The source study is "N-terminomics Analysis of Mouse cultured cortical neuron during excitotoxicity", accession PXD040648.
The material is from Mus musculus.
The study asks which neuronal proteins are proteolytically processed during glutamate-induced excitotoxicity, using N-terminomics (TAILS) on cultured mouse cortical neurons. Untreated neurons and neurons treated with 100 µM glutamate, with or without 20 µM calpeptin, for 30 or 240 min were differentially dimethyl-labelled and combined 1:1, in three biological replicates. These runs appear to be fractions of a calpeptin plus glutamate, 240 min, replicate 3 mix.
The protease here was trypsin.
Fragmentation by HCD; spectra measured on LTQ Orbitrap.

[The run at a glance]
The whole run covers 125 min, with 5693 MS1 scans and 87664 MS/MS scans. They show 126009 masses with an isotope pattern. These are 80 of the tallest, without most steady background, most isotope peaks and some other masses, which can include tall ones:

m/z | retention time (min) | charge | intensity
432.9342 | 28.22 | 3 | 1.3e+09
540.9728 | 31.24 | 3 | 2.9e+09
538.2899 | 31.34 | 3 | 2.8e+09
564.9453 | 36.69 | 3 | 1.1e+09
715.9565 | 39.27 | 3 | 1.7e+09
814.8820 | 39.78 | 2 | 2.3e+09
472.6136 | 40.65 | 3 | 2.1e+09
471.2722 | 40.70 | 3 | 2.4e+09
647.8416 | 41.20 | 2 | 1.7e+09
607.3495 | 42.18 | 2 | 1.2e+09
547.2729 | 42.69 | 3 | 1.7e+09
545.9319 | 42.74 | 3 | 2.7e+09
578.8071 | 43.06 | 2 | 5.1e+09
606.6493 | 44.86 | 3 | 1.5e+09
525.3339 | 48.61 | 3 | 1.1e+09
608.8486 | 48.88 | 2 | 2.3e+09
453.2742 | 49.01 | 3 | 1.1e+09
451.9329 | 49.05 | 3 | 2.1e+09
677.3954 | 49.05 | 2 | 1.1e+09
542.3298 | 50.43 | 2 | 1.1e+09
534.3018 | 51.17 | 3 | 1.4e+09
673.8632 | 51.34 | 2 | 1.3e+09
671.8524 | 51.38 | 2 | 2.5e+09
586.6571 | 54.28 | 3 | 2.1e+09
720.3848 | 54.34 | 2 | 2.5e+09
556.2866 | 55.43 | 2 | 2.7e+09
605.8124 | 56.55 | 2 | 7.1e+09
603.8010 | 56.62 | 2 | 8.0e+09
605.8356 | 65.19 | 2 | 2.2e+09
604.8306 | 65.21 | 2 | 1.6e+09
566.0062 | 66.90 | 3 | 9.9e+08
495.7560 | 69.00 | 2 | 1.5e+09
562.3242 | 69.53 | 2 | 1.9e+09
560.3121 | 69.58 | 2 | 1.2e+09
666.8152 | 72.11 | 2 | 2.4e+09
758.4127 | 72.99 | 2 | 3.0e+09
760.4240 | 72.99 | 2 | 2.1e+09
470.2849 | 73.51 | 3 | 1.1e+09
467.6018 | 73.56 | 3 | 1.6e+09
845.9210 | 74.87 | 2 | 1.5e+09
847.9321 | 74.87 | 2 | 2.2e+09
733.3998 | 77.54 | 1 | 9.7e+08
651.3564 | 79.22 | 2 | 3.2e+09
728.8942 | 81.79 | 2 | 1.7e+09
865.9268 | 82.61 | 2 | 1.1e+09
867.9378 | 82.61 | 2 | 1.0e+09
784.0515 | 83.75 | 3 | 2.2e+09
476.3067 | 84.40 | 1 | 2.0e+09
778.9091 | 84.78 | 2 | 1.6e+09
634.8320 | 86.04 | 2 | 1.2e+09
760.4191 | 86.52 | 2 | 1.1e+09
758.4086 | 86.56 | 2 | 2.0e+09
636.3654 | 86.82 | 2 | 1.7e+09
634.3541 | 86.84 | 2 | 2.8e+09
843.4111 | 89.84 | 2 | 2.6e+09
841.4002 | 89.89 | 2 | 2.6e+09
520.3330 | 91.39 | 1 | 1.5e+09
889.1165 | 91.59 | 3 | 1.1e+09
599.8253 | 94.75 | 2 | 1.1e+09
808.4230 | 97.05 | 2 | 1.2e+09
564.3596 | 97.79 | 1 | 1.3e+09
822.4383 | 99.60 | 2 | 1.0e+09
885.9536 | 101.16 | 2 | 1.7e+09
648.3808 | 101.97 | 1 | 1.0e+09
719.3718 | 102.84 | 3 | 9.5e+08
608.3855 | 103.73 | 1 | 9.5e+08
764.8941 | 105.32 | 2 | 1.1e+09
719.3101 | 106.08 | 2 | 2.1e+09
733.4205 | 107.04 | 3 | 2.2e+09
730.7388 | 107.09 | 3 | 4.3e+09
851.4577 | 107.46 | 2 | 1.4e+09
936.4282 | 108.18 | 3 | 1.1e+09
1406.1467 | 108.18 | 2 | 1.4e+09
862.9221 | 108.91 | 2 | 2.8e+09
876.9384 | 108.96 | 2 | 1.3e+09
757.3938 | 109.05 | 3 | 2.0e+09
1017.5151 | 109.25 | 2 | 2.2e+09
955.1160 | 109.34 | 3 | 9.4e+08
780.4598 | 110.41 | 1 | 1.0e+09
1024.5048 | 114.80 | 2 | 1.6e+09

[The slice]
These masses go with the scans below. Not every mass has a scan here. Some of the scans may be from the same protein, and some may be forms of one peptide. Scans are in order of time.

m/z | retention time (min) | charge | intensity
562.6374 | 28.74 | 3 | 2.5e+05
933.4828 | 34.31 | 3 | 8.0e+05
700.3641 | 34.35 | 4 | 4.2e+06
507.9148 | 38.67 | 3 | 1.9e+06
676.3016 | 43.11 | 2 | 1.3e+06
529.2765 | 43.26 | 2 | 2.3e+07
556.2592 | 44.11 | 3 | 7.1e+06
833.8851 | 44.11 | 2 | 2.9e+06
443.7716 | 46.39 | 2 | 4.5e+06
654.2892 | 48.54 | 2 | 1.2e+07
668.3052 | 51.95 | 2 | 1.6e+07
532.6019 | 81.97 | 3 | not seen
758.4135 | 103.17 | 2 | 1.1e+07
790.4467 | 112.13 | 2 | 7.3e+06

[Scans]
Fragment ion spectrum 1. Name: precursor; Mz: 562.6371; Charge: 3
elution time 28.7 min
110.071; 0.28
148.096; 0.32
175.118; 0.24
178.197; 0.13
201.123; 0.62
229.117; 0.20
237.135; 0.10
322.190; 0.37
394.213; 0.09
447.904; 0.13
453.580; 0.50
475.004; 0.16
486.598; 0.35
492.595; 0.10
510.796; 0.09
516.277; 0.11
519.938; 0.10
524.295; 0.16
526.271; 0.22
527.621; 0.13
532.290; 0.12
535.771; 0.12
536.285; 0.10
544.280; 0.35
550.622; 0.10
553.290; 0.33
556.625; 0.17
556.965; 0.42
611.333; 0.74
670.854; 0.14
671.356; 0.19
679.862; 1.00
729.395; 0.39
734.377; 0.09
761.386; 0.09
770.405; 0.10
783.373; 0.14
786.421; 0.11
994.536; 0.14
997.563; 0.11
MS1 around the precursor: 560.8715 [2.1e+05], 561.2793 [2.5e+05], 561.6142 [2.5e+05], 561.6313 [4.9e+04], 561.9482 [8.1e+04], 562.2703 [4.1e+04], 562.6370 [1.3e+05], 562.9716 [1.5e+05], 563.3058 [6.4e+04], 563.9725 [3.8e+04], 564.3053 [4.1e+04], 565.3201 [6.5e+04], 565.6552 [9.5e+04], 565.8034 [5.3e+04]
Assignments:
  110.071 immonium H
  175.118 y1
  201.123 a2
  229.117 b2
  237.135 internal-VH
  322.190 y2
  453.580 y10(3+)
  486.598 y11(3+)
  510.796 y7(2+)
  524.295 y12(3+)
  556.625 prec-H2O(3+)
  556.965 prec-NH3(3+)
  611.333 y9(2+)
  670.854 y10-H2O(2+)
  671.356 y10-NH3(2+)
  679.862 y10(2+)
  729.395 y11(2+)
Assignment: DLVHSNK(+28.03)K(+28.03)EQEFR
Probability correct: 85%
Competing matches: n/a

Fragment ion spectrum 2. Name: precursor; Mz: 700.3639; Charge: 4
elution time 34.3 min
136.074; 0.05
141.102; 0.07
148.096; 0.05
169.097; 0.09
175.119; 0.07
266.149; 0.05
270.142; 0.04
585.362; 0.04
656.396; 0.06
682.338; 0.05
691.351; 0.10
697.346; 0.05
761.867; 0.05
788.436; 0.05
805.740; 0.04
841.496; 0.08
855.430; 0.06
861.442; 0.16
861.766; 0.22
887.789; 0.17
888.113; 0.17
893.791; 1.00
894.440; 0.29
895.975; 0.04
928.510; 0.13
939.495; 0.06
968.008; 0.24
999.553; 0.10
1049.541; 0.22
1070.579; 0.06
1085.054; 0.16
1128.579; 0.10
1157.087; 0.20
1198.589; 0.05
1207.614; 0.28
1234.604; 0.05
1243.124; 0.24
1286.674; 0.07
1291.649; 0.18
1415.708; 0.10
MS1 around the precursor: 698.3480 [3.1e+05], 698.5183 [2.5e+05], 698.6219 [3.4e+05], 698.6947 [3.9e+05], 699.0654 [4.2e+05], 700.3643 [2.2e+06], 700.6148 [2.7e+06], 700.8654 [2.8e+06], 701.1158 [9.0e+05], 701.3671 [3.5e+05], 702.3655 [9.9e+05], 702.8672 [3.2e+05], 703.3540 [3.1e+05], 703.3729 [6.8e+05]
Assignments:
  136.074 immonium Y
  141.102 internal-PA-CO
  169.097 internal-PA
  175.119 y1
  266.149 internal-PPA
  585.362 y4
  656.396 y5
  788.436 y15(2+)
  841.496 y8
  861.442 y26(3+)
  893.791 y27(3+)
  895.975 y17(2+)
  928.510 y9
  939.495 y18(2+)
  968.008 y19(2+)
  999.553 y10
  1049.541 y20(2+)
  1070.579 y11
  1085.054 y21(2+)
  1128.579 y22(2+)
  1157.087 y23(2+)
  1198.589 y24-H2O(2+)
  1207.614 y24(2+)
  1234.604 y25-NH3(2+)
  1243.124 y25(2+)
  1286.674 y13
  1291.649 y26(2+)
  1415.708 y14
Assignment: (+32.06)-SPPATGSAYGSSQK(+32.06)EESAASGGAAYSK(+32.06)R
Probability correct: 90%
Competing matches: n/a

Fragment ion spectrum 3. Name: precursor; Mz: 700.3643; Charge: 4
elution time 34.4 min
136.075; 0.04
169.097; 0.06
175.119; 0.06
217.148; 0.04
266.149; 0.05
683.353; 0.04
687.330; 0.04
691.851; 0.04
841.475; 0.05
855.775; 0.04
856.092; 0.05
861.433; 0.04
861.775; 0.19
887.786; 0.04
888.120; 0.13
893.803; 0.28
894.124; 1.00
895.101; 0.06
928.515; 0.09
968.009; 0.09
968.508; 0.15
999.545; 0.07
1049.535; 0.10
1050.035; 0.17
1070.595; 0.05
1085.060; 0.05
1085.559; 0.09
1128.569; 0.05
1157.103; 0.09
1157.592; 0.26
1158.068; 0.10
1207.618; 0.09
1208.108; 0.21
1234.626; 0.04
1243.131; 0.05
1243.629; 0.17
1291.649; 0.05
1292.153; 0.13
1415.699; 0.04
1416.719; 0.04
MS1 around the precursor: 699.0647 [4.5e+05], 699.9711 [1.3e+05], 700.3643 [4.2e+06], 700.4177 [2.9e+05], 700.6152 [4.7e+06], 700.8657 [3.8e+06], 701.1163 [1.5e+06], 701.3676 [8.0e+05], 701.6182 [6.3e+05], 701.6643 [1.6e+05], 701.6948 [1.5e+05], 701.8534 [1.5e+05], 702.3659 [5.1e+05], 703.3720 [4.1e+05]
Same precursor as scan 2 and at about the same time. Shared peaks include scan 2's y21(2+), y22(2+), y23(2+), y24(2+), y25(2+), y26(2+), y26(3+) and y27(3+).
Assignments:
  136.075 immonium Y
  175.119 y1
  217.148 b2
  266.149 internal-PPA
  683.353 b8-H2O
  841.475 y8
  861.433 y26(3+)
  893.803 y27(3+)
  928.515 y9
  968.009 y19(2+)
  968.508 y19(2+) 13C
  999.545 y10
  1049.535 y20(2+)
  1050.035 y20(2+) 13C
  1070.595 y11
  1085.060 y21(2+)
  1085.559 y21(2+) 13C
  1128.569 y22(2+)
  1157.103 y23(2+)
  1207.618 y24(2+)
  1234.626 y25-NH3(2+)
  1243.131 y25(2+)
  1291.649 y26(2+)
  1292.153 y26(2+) 13C
  1415.699 y14
Assignment: (+32.06)-SPPATGSAYGSSQK(+32.06)EESAASGGAAYSK(+32.06)R
Probability correct: 90%
Competing matches: n/a

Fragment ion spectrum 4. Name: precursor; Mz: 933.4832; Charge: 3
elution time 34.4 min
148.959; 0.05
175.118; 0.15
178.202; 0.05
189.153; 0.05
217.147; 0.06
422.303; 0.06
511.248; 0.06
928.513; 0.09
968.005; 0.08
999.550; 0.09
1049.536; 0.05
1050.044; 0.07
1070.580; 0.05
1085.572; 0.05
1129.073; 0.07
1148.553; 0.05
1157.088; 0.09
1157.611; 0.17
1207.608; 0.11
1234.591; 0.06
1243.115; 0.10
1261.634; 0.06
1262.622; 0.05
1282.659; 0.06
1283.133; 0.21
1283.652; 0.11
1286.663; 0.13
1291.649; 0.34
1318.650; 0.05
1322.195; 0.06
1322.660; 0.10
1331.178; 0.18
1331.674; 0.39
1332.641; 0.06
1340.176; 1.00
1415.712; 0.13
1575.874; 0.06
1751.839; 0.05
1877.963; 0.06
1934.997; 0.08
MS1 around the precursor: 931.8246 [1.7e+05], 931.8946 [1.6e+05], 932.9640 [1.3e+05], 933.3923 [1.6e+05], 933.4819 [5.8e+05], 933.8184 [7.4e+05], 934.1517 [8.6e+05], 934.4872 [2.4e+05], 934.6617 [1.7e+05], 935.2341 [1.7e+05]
The same neutral mass as scan 3, in a different charge state and at about the same time. The peaks in common include that scan's y11, y14, y19(2+), y20(2+), y23(2+), y24(2+), y25(2+) and y26(2+).
Assignments:
  175.118 y1
  189.153 a2
  217.147 b2
  422.303 y3
  511.248 internal-PPATGS
  928.513 y9
  968.005 y19(2+)
  999.550 y10
  1049.536 y20(2+)
  1050.044 y20(2+) 13C
  1070.580 y11
  1148.553 y23-NH3(2+)
  1157.088 y23(2+)
  1157.611 y12
  1207.608 y24(2+)
  1234.591 y25-NH3(2+)
  1243.115 y25(2+)
  1282.659 y26-H2O(2+)
  1283.133 y26-NH3(2+)
  1286.663 y13
  1291.649 y26(2+)
  1331.178 y27-H2O(2+)
  1331.674 y27-NH3(2+)
  1340.176 y27(2+)
  1415.712 y14
  1575.874 y15
  1877.963 y18
  1934.997 y19
Assignment: (+32.06)-SPPATGSAYGSSQK(+32.06)EESAASGGAAYSK(+32.06)R
Probability correct: 90%
Competing matches: n/a

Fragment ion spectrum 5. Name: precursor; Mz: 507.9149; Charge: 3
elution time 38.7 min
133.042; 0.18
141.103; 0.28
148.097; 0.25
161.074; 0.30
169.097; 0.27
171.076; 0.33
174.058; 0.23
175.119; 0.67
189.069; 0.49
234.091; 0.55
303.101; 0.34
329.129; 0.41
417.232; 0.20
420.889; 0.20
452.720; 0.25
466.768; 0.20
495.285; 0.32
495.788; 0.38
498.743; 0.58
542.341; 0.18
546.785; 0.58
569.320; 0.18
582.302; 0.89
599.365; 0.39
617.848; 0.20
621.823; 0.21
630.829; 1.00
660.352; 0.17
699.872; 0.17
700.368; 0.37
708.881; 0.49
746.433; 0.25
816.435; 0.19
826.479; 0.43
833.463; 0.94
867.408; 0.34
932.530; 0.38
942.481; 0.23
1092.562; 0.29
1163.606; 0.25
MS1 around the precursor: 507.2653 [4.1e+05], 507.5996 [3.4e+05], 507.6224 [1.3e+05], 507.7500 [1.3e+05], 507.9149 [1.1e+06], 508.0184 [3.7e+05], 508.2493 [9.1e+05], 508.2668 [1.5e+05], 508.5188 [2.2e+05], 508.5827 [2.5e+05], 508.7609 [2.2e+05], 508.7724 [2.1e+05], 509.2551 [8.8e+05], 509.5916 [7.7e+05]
Assignments:
  133.042 a1
  141.103 internal-PA-CO
  169.097 internal-PA
  175.119 y1
  234.091 a2
  329.129 internal-PAC(+57.02)
  417.232 y7(2+)
  420.889 y11(3+)
  466.768 y8(2+)
  542.341 y4
  546.785 y9(2+)
  582.302 y10(2+)
  599.365 y5
  621.823 y11-H2O(2+)
  630.829 y11(2+)
  746.433 y6
  816.435 y7-NH3
  833.463 y7
  932.530 y8
  1092.562 y9
  1163.606 y10
Assignment: C(+57.02)TPAC(+57.02)VSFGPK(+28.03)NR
Probability correct: 85%
Competing matches: n/a

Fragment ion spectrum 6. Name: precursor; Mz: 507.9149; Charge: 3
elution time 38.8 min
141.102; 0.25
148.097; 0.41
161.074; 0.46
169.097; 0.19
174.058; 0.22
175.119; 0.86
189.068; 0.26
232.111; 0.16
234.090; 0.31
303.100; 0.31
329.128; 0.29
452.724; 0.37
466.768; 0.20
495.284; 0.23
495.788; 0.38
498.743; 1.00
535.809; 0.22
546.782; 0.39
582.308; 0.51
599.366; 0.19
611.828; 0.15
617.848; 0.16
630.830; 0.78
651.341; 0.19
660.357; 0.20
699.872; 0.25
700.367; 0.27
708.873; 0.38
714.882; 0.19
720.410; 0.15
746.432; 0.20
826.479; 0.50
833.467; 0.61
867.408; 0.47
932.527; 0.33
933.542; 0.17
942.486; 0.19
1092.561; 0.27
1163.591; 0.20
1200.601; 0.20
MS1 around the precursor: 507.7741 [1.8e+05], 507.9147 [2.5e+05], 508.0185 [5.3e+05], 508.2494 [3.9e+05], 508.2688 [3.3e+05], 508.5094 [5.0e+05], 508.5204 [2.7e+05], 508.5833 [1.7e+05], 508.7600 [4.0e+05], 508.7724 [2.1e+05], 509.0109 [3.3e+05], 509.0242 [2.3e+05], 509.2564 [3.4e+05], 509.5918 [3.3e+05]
Same precursor as scan 5 and at about the same time. Shared peaks include scan 5's y7, y8, y8(2+), y9, y9(2+), y10, y10(2+) and y11(2+).
Assignments:
  175.119 y1
  234.090 a2
  329.128 internal-PAC(+57.02)
  466.768 y8(2+)
  546.782 y9(2+)
  582.308 y10(2+)
  599.366 y5
  630.830 y11(2+)
  746.432 y6
  833.467 y7
  932.527 y8
  1092.561 y9
  1163.591 y10
Assignment: C(+57.02)TPAC(+57.02)VSFGPK(+28.03)NR
Probability correct: 85%
Competing matches: n/a

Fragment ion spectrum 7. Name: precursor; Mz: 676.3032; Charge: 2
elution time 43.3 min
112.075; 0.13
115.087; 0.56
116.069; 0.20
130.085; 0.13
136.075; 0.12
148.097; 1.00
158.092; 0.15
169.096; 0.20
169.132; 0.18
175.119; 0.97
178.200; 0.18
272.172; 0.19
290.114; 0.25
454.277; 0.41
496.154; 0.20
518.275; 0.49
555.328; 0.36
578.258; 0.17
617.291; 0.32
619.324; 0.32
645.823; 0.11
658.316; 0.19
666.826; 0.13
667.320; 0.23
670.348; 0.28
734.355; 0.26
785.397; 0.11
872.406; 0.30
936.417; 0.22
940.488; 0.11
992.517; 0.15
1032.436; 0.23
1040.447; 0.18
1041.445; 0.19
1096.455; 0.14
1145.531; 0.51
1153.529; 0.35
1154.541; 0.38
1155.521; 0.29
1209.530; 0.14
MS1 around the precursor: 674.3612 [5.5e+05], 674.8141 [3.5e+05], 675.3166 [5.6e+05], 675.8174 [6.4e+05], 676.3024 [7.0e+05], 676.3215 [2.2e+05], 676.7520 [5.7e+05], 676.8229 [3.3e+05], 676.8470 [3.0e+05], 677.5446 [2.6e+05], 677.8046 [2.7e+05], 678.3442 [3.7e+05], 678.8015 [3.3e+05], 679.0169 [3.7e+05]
Assignments:
  115.087 a1
  158.092 y1-NH3
  175.119 y1
  454.277 y4-CH4SO
  518.275 y4
  555.328 y5-CH4SO
  619.324 y5
  734.355 y6
  936.417 y8
  1096.455 y9
  1145.531 y10-CH4SO
  1209.530 y10
Assignment: (+28.03)-NLC(+57.02)SDDTPM(+15.99)VR
Probability correct: 90%
Competing matches: n/a

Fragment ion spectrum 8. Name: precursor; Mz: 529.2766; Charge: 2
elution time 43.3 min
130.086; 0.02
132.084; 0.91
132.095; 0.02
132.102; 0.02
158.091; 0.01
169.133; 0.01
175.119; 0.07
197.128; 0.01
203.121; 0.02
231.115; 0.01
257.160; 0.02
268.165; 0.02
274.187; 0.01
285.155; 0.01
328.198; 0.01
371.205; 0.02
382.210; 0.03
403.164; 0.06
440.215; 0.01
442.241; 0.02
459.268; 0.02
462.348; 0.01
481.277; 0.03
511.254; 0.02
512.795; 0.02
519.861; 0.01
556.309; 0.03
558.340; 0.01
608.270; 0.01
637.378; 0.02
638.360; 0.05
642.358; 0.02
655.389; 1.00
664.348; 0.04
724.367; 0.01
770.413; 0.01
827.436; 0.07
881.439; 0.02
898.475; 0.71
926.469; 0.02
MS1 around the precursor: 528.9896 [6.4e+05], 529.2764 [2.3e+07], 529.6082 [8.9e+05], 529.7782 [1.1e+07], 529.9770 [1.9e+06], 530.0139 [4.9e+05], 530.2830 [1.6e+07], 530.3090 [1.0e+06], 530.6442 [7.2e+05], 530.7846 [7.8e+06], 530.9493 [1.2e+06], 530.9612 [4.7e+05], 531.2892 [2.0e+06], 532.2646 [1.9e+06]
Assignments:
  132.084 a1
  158.091 y1-NH3
  169.133 internal-PV-CO
  175.119 y1
  197.128 internal-PV
  203.121 a2
  231.115 b2
  257.160 y2-NH3
  268.165 internal-PVA
  274.187 y2
  285.155 internal-VAN
  328.198 y6(2+)
  371.205 y3-NH3
  382.210 internal-PVAN
  403.164 b4
  442.241 y4-NH3
  459.268 y4
  481.277 internal-PVANV
  558.340 y5
  638.360 y6-NH3
  655.389 y6
  770.413 y7
  827.436 y8
  898.475 y9
Assignment: (+28.03)-MAGDPVANVR
Probability correct: 90%
Competing matches: n/a

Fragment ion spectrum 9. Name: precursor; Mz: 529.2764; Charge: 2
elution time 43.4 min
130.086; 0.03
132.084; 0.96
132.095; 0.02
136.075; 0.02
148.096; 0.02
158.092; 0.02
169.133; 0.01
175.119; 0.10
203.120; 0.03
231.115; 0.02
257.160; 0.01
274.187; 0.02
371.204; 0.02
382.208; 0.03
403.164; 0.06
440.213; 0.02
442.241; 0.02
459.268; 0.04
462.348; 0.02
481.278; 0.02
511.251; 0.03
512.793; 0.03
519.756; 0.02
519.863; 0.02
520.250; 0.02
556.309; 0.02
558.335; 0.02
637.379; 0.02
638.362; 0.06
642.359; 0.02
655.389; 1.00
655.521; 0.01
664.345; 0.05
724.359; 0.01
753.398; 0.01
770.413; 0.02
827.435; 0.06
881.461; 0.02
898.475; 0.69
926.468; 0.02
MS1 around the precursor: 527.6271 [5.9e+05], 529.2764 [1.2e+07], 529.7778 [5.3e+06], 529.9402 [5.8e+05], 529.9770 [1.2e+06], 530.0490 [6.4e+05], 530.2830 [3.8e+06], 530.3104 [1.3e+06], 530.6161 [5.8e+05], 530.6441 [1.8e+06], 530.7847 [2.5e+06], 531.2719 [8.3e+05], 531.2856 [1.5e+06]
Same precursor as scan 8 and at about the same time. Shared peaks include that scan's y1, y2, y4, y5, y6, y7, y8 and y9.
Assignments:
  132.084 a1
  158.092 y1-NH3
  175.119 y1
  203.120 a2
  231.115 b2
  257.160 y2-NH3
  274.187 y2
  371.204 y3-NH3
  382.208 internal-PVAN
  403.164 b4
  442.241 y4-NH3
  459.268 y4
  481.278 internal-PVANV
  558.335 y5
  638.362 y6-NH3
  655.389 y6
  770.413 y7
  827.435 y8
  898.475 y9
Assignment: (+28.03)-MAGDPVANVR
Probability correct: 90%
Competing matches: n/a

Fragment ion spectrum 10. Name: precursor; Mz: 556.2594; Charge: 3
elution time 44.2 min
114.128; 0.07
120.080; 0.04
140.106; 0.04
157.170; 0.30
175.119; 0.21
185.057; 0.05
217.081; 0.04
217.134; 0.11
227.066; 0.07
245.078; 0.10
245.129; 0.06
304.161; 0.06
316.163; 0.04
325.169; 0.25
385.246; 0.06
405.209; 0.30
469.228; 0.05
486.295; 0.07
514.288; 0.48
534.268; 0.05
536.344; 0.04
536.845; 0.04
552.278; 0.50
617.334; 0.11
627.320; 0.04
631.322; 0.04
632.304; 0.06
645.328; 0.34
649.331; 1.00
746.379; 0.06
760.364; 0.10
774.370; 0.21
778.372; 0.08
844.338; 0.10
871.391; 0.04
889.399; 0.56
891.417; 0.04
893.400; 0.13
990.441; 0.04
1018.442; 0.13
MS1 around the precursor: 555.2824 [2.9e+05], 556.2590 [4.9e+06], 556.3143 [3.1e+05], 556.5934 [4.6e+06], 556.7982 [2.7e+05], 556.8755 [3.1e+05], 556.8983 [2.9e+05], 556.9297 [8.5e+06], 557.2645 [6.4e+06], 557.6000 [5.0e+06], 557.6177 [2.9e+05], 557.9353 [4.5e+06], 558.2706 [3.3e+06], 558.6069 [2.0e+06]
Assignments:
  120.080 immonium F
  157.170 a1
  175.119 y1
  217.081 internal-ED-CO
  217.134 internal-PF-CO
  227.066 internal-ED-H2O
  245.078 internal-ED
  245.129 internal-PF
  304.161 y2
  316.163 y5-H2O(2+)
  325.169 y5(2+)
  385.246 b3
  405.209 y3
  486.295 a4
  514.288 b4
  534.268 y4-H2O
  552.278 y4
  617.334 a5
  627.320 b5-H2O
  631.322 y5-H2O
  632.304 y5-NH3
  645.328 b5
  649.331 y5
  746.379 a6
  760.364 y6-H2O
  774.370 b6
  778.372 y6
  871.391 b7-H2O
  889.399 b7
  893.400 y7
  990.441 a8
  1018.442 b8
Assignment: (+28.03)-K(+28.03)AEEMEDEPFTER
Probability correct: 90%
Competing matches: n/a

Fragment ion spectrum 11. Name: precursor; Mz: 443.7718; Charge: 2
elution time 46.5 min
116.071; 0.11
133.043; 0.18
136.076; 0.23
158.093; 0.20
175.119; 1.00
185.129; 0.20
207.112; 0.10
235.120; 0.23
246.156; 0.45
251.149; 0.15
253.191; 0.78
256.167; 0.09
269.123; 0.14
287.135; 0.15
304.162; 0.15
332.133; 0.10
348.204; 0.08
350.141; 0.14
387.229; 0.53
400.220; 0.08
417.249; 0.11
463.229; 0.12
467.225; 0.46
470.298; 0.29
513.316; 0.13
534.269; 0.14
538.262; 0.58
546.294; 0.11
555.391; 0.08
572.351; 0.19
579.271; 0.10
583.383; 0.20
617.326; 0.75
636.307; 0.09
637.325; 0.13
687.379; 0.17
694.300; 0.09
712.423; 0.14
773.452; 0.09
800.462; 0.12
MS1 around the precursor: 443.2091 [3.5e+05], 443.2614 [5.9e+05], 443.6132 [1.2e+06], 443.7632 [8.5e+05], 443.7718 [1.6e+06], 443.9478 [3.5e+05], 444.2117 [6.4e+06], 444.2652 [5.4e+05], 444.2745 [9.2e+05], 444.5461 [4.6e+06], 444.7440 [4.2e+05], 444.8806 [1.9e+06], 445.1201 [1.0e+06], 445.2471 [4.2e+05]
Assignments:
  158.093 y1-NH3
  175.119 y1
  185.129 b2
  256.167 b3
  287.135 y2-NH3
  304.162 y2
  400.220 y3-NH3
  417.249 y3
  470.298 b5
  555.391 a6
  583.383 b6
  712.423 b7
Assignment: ALATILER
Probability correct: 75%
Competing matches: DKLLLER, probability 10%
Different peptides fit this precursor.
Probably co-isolated: DPHLAC(+57.02)VAYER (3+), giving b4 463.229, y3 467.225, b5 534.269, y4 538.262, b6 694.300

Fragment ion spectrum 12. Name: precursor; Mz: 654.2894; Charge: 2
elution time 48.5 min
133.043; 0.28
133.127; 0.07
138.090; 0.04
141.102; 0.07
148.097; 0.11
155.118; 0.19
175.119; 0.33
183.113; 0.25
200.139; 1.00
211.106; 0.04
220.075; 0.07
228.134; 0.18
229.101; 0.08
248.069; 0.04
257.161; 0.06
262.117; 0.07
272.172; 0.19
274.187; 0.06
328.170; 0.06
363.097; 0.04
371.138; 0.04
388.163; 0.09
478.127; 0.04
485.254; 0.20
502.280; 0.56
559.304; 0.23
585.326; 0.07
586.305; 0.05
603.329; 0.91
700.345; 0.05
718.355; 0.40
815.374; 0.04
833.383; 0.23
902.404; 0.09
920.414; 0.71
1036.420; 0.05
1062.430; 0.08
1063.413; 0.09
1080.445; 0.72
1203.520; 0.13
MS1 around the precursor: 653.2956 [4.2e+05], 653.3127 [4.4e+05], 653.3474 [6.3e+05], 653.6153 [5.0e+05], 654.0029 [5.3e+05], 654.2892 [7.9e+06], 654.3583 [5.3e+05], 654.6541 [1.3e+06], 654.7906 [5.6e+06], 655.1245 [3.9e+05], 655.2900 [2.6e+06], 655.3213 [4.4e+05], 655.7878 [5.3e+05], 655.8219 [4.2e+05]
Assignments:
  133.043 immonium C(cam)
  175.119 y1
  200.139 a2
  211.106 b2-NH3
  220.075 internal-C(+57.02)S-CO
  228.134 b2
  229.101 internal-PM
  248.069 internal-C(+57.02)S
  257.161 y2-NH3
  274.187 y2
  328.170 internal-PMV
  363.097 internal-C(+57.02)SD
  371.138 b3-NH3
  388.163 b3
  478.127 internal-C(+57.02)SDD
  485.254 y4-NH3
  502.280 y4
  586.305 y5-NH3
  603.329 y5
  700.345 y6-H2O
  718.355 y6
  815.374 y7-H2O
  833.383 y7
  902.404 y8-H2O
  920.414 y8
  1062.430 y9-H2O
  1063.413 y9-NH3
  1080.445 y9
Assignment: NLC(+57.02)SDDTPMVR
Probability correct: 99%
Competing matches: n/a

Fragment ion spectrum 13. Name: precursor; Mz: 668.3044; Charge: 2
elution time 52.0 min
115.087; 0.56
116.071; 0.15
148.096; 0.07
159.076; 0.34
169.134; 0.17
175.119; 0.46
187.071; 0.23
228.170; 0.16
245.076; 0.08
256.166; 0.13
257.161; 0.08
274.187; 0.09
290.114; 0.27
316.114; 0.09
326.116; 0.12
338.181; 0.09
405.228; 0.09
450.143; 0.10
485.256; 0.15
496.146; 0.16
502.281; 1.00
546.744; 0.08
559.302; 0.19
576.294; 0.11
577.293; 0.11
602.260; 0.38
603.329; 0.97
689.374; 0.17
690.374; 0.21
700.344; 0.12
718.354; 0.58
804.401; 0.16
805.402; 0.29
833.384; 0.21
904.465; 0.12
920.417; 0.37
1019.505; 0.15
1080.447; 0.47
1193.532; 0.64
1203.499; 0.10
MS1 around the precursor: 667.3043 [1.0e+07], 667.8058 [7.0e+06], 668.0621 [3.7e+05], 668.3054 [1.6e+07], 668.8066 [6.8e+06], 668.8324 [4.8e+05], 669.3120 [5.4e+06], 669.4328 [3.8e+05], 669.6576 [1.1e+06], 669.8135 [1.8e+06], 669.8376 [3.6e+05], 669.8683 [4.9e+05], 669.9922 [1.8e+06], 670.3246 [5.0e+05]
Compared with scan 7, this peptide measures about 16.00 Da lighter. Recurring here: that scan's y1. Shifted by that mass: scan 7's y4 to 502.281, y5 to 603.329, y6 to 718.354, y8 to 920.417, y9 to 1080.447.
Assignments:
  115.087 a1
  175.119 y1
  228.170 a2
  256.166 b2
  257.161 y2-NH3
  274.187 y2
  405.228 y3
  485.256 y4-NH3
  502.281 y4
  603.329 y5
  700.344 y6-H2O
  718.354 y6
  833.384 y7
  920.417 y8
  1080.447 y9
  1193.532 y10
Assignment: (+28.03)-NLC(+57.02)SDDTPMVR
Probability correct: 90%
Competing matches: n/a

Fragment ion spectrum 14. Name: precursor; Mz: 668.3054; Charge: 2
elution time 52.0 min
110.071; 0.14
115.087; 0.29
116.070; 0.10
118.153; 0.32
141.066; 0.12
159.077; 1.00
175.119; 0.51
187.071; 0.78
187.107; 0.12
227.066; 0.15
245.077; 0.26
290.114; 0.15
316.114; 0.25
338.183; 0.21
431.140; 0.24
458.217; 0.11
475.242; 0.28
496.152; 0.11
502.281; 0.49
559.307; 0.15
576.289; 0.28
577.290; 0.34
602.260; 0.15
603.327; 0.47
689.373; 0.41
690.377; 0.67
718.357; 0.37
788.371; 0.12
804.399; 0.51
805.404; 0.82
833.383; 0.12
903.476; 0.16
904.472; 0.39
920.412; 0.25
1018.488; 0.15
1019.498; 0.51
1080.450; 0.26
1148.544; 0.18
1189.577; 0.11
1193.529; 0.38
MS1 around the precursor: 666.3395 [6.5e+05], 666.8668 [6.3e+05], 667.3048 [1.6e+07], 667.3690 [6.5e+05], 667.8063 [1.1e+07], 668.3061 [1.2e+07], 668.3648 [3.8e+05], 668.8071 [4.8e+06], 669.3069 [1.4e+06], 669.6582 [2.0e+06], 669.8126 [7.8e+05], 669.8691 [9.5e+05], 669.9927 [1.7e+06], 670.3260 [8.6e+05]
The same precursor as scan 13 and at about the same time. Recurring here: scan 13's y1, y4, y5, y6, y7, y8, y9 and y10.
Assignments:
  115.087 a1
  175.119 y1
  502.281 y4
  603.327 y5
  718.357 y6
  833.383 y7
  920.412 y8
  1080.450 y9
  1193.529 y10
Assignment: (+28.03)-NLC(+57.02)SDDTPMVR
Probability correct: 90%
Competing matches: n/a

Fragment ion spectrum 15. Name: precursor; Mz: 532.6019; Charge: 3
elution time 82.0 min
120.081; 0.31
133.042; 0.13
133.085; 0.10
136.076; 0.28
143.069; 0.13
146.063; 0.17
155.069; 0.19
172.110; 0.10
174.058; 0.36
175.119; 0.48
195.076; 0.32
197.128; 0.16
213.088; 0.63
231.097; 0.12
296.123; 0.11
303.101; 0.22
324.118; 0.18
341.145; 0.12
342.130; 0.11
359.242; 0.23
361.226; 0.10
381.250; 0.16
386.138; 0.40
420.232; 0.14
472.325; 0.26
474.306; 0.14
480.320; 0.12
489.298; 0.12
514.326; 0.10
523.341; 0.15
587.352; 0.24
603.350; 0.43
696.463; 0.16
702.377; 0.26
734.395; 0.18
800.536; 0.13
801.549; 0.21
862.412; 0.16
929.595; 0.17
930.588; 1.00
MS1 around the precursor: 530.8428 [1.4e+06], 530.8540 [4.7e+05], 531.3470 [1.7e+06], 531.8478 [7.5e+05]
Assignments:
  120.081 immonium F
  133.042 immonium C(cam)
  172.110 b3-H2O(2+)
  175.119 y1
  197.128 b2-NH3
  359.242 y3
  361.226 b3
  472.325 y4
  474.306 b4
  587.352 y5
  603.350 b5
  702.377 y6
  734.395 b6
  862.412 y7
Assignment: GK(+28.03)FLEMC(+57.02)DDLLAR
Probability correct: 85%
Competing matches: n/a

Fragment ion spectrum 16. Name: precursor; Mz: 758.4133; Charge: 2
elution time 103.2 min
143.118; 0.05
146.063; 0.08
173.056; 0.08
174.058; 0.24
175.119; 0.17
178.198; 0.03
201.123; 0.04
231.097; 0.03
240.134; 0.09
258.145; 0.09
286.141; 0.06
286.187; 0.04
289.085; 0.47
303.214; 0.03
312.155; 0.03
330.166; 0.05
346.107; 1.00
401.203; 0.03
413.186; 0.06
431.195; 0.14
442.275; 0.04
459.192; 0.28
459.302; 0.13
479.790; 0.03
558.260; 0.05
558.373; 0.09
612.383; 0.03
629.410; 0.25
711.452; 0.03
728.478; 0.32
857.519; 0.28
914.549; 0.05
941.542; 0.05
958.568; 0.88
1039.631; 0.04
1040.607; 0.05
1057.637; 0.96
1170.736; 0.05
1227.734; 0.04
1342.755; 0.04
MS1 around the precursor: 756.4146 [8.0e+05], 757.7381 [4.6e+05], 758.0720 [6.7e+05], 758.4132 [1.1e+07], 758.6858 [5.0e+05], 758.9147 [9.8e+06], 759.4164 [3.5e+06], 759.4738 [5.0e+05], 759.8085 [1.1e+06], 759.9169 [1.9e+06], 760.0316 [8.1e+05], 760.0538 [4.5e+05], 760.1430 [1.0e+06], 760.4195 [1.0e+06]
Assignments:
  146.063 a1
  173.056 internal-DG
  174.058 b1
  175.119 y1
  201.123 internal-VT
  231.097 internal-TE
  286.141 internal-DGI
  286.187 y2-NH3
  289.085 b2
  303.214 y2
  312.155 internal-VTE-H2O
  330.166 internal-VTE
  346.107 b3
  401.203 internal-TEVA
  431.195 a4
  442.275 y4-NH3
  459.192 b4
  459.302 y4
  479.790 y9(2+)
  558.260 b5
  558.373 y5
  612.383 y6-NH3
  629.410 y6
  711.452 y7-NH3
  728.478 y7
  857.519 y8
  941.542 y9-NH3
  958.568 y9
  1039.631 y10-H2O
  1040.607 y10-NH3
  1057.637 y10
  1227.734 y12
Assignment: (+42.01)-MDGIVTEVAVGVKR
Probability correct: 99%
Competing matches: n/a

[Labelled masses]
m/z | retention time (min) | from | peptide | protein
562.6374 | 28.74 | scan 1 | DLVHSNK(+28.03)K(+28.03)EQEFR | Thrap3
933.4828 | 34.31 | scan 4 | (+32.06)-SPPATGSAYGSSQK(+32.06)EESAASGGAAYSK(+32.06)R | Thrap3
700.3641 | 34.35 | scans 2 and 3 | (+32.06)-SPPATGSAYGSSQK(+32.06)EESAASGGAAYSK(+32.06)R | Thrap3
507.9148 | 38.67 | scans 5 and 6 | C(+57.02)TPAC(+57.02)VSFGPK(+28.03)NR | Hspa4
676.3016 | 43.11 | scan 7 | (+28.03)-NLC(+57.02)SDDTPM(+15.99)VR | Ppp2r1a
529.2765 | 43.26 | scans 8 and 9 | (+28.03)-MAGDPVANVR | Ppp2r1a
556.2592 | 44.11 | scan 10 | (+28.03)-K(+28.03)AEEMEDEPFTER | Thrap3
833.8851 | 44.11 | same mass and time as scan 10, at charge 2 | (+28.03)-K(+28.03)AEEMEDEPFTER | Thrap3
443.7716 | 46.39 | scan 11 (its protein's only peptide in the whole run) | ALATILER (uncertain) | Tmem53, if the peptide is right (rests on one peptide)
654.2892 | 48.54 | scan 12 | NLC(+57.02)SDDTPMVR | Ppp2r1a
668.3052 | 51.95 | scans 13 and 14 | (+28.03)-NLC(+57.02)SDDTPMVR | Ppp2r1a
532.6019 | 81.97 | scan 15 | GK(+28.03)FLEMC(+57.02)DDLLAR | Hspa4
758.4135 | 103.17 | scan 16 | (+42.01)-MDGIVTEVAVGVKR | Ptbp2
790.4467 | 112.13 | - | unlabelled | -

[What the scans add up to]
- Scans 1, 2, 3, 4 and 10: 3 peptides of Thyroid hormone receptor-associated protein 3 (Thrap3, Q569Z6). These scans cover residues 320-347, 481-493 and 593-605 of its 951 residues.
- Scans 5, 6 and 15: 2 peptides of Heat shock 70 kDa protein 4 (Hspa4, Q61316). These scans cover residues 34-46 and 304-316 of its 841 residues.
- Scans 7, 8, 9, 12, 13 and 14: 2 peptides of Serine/threonine-protein phosphatase 2A 65 kDa regulatory subunit A alpha isoform (Ppp2r1a, Q76MZ3). These scans cover residues 172-182 and 528-537 of its 589 residues.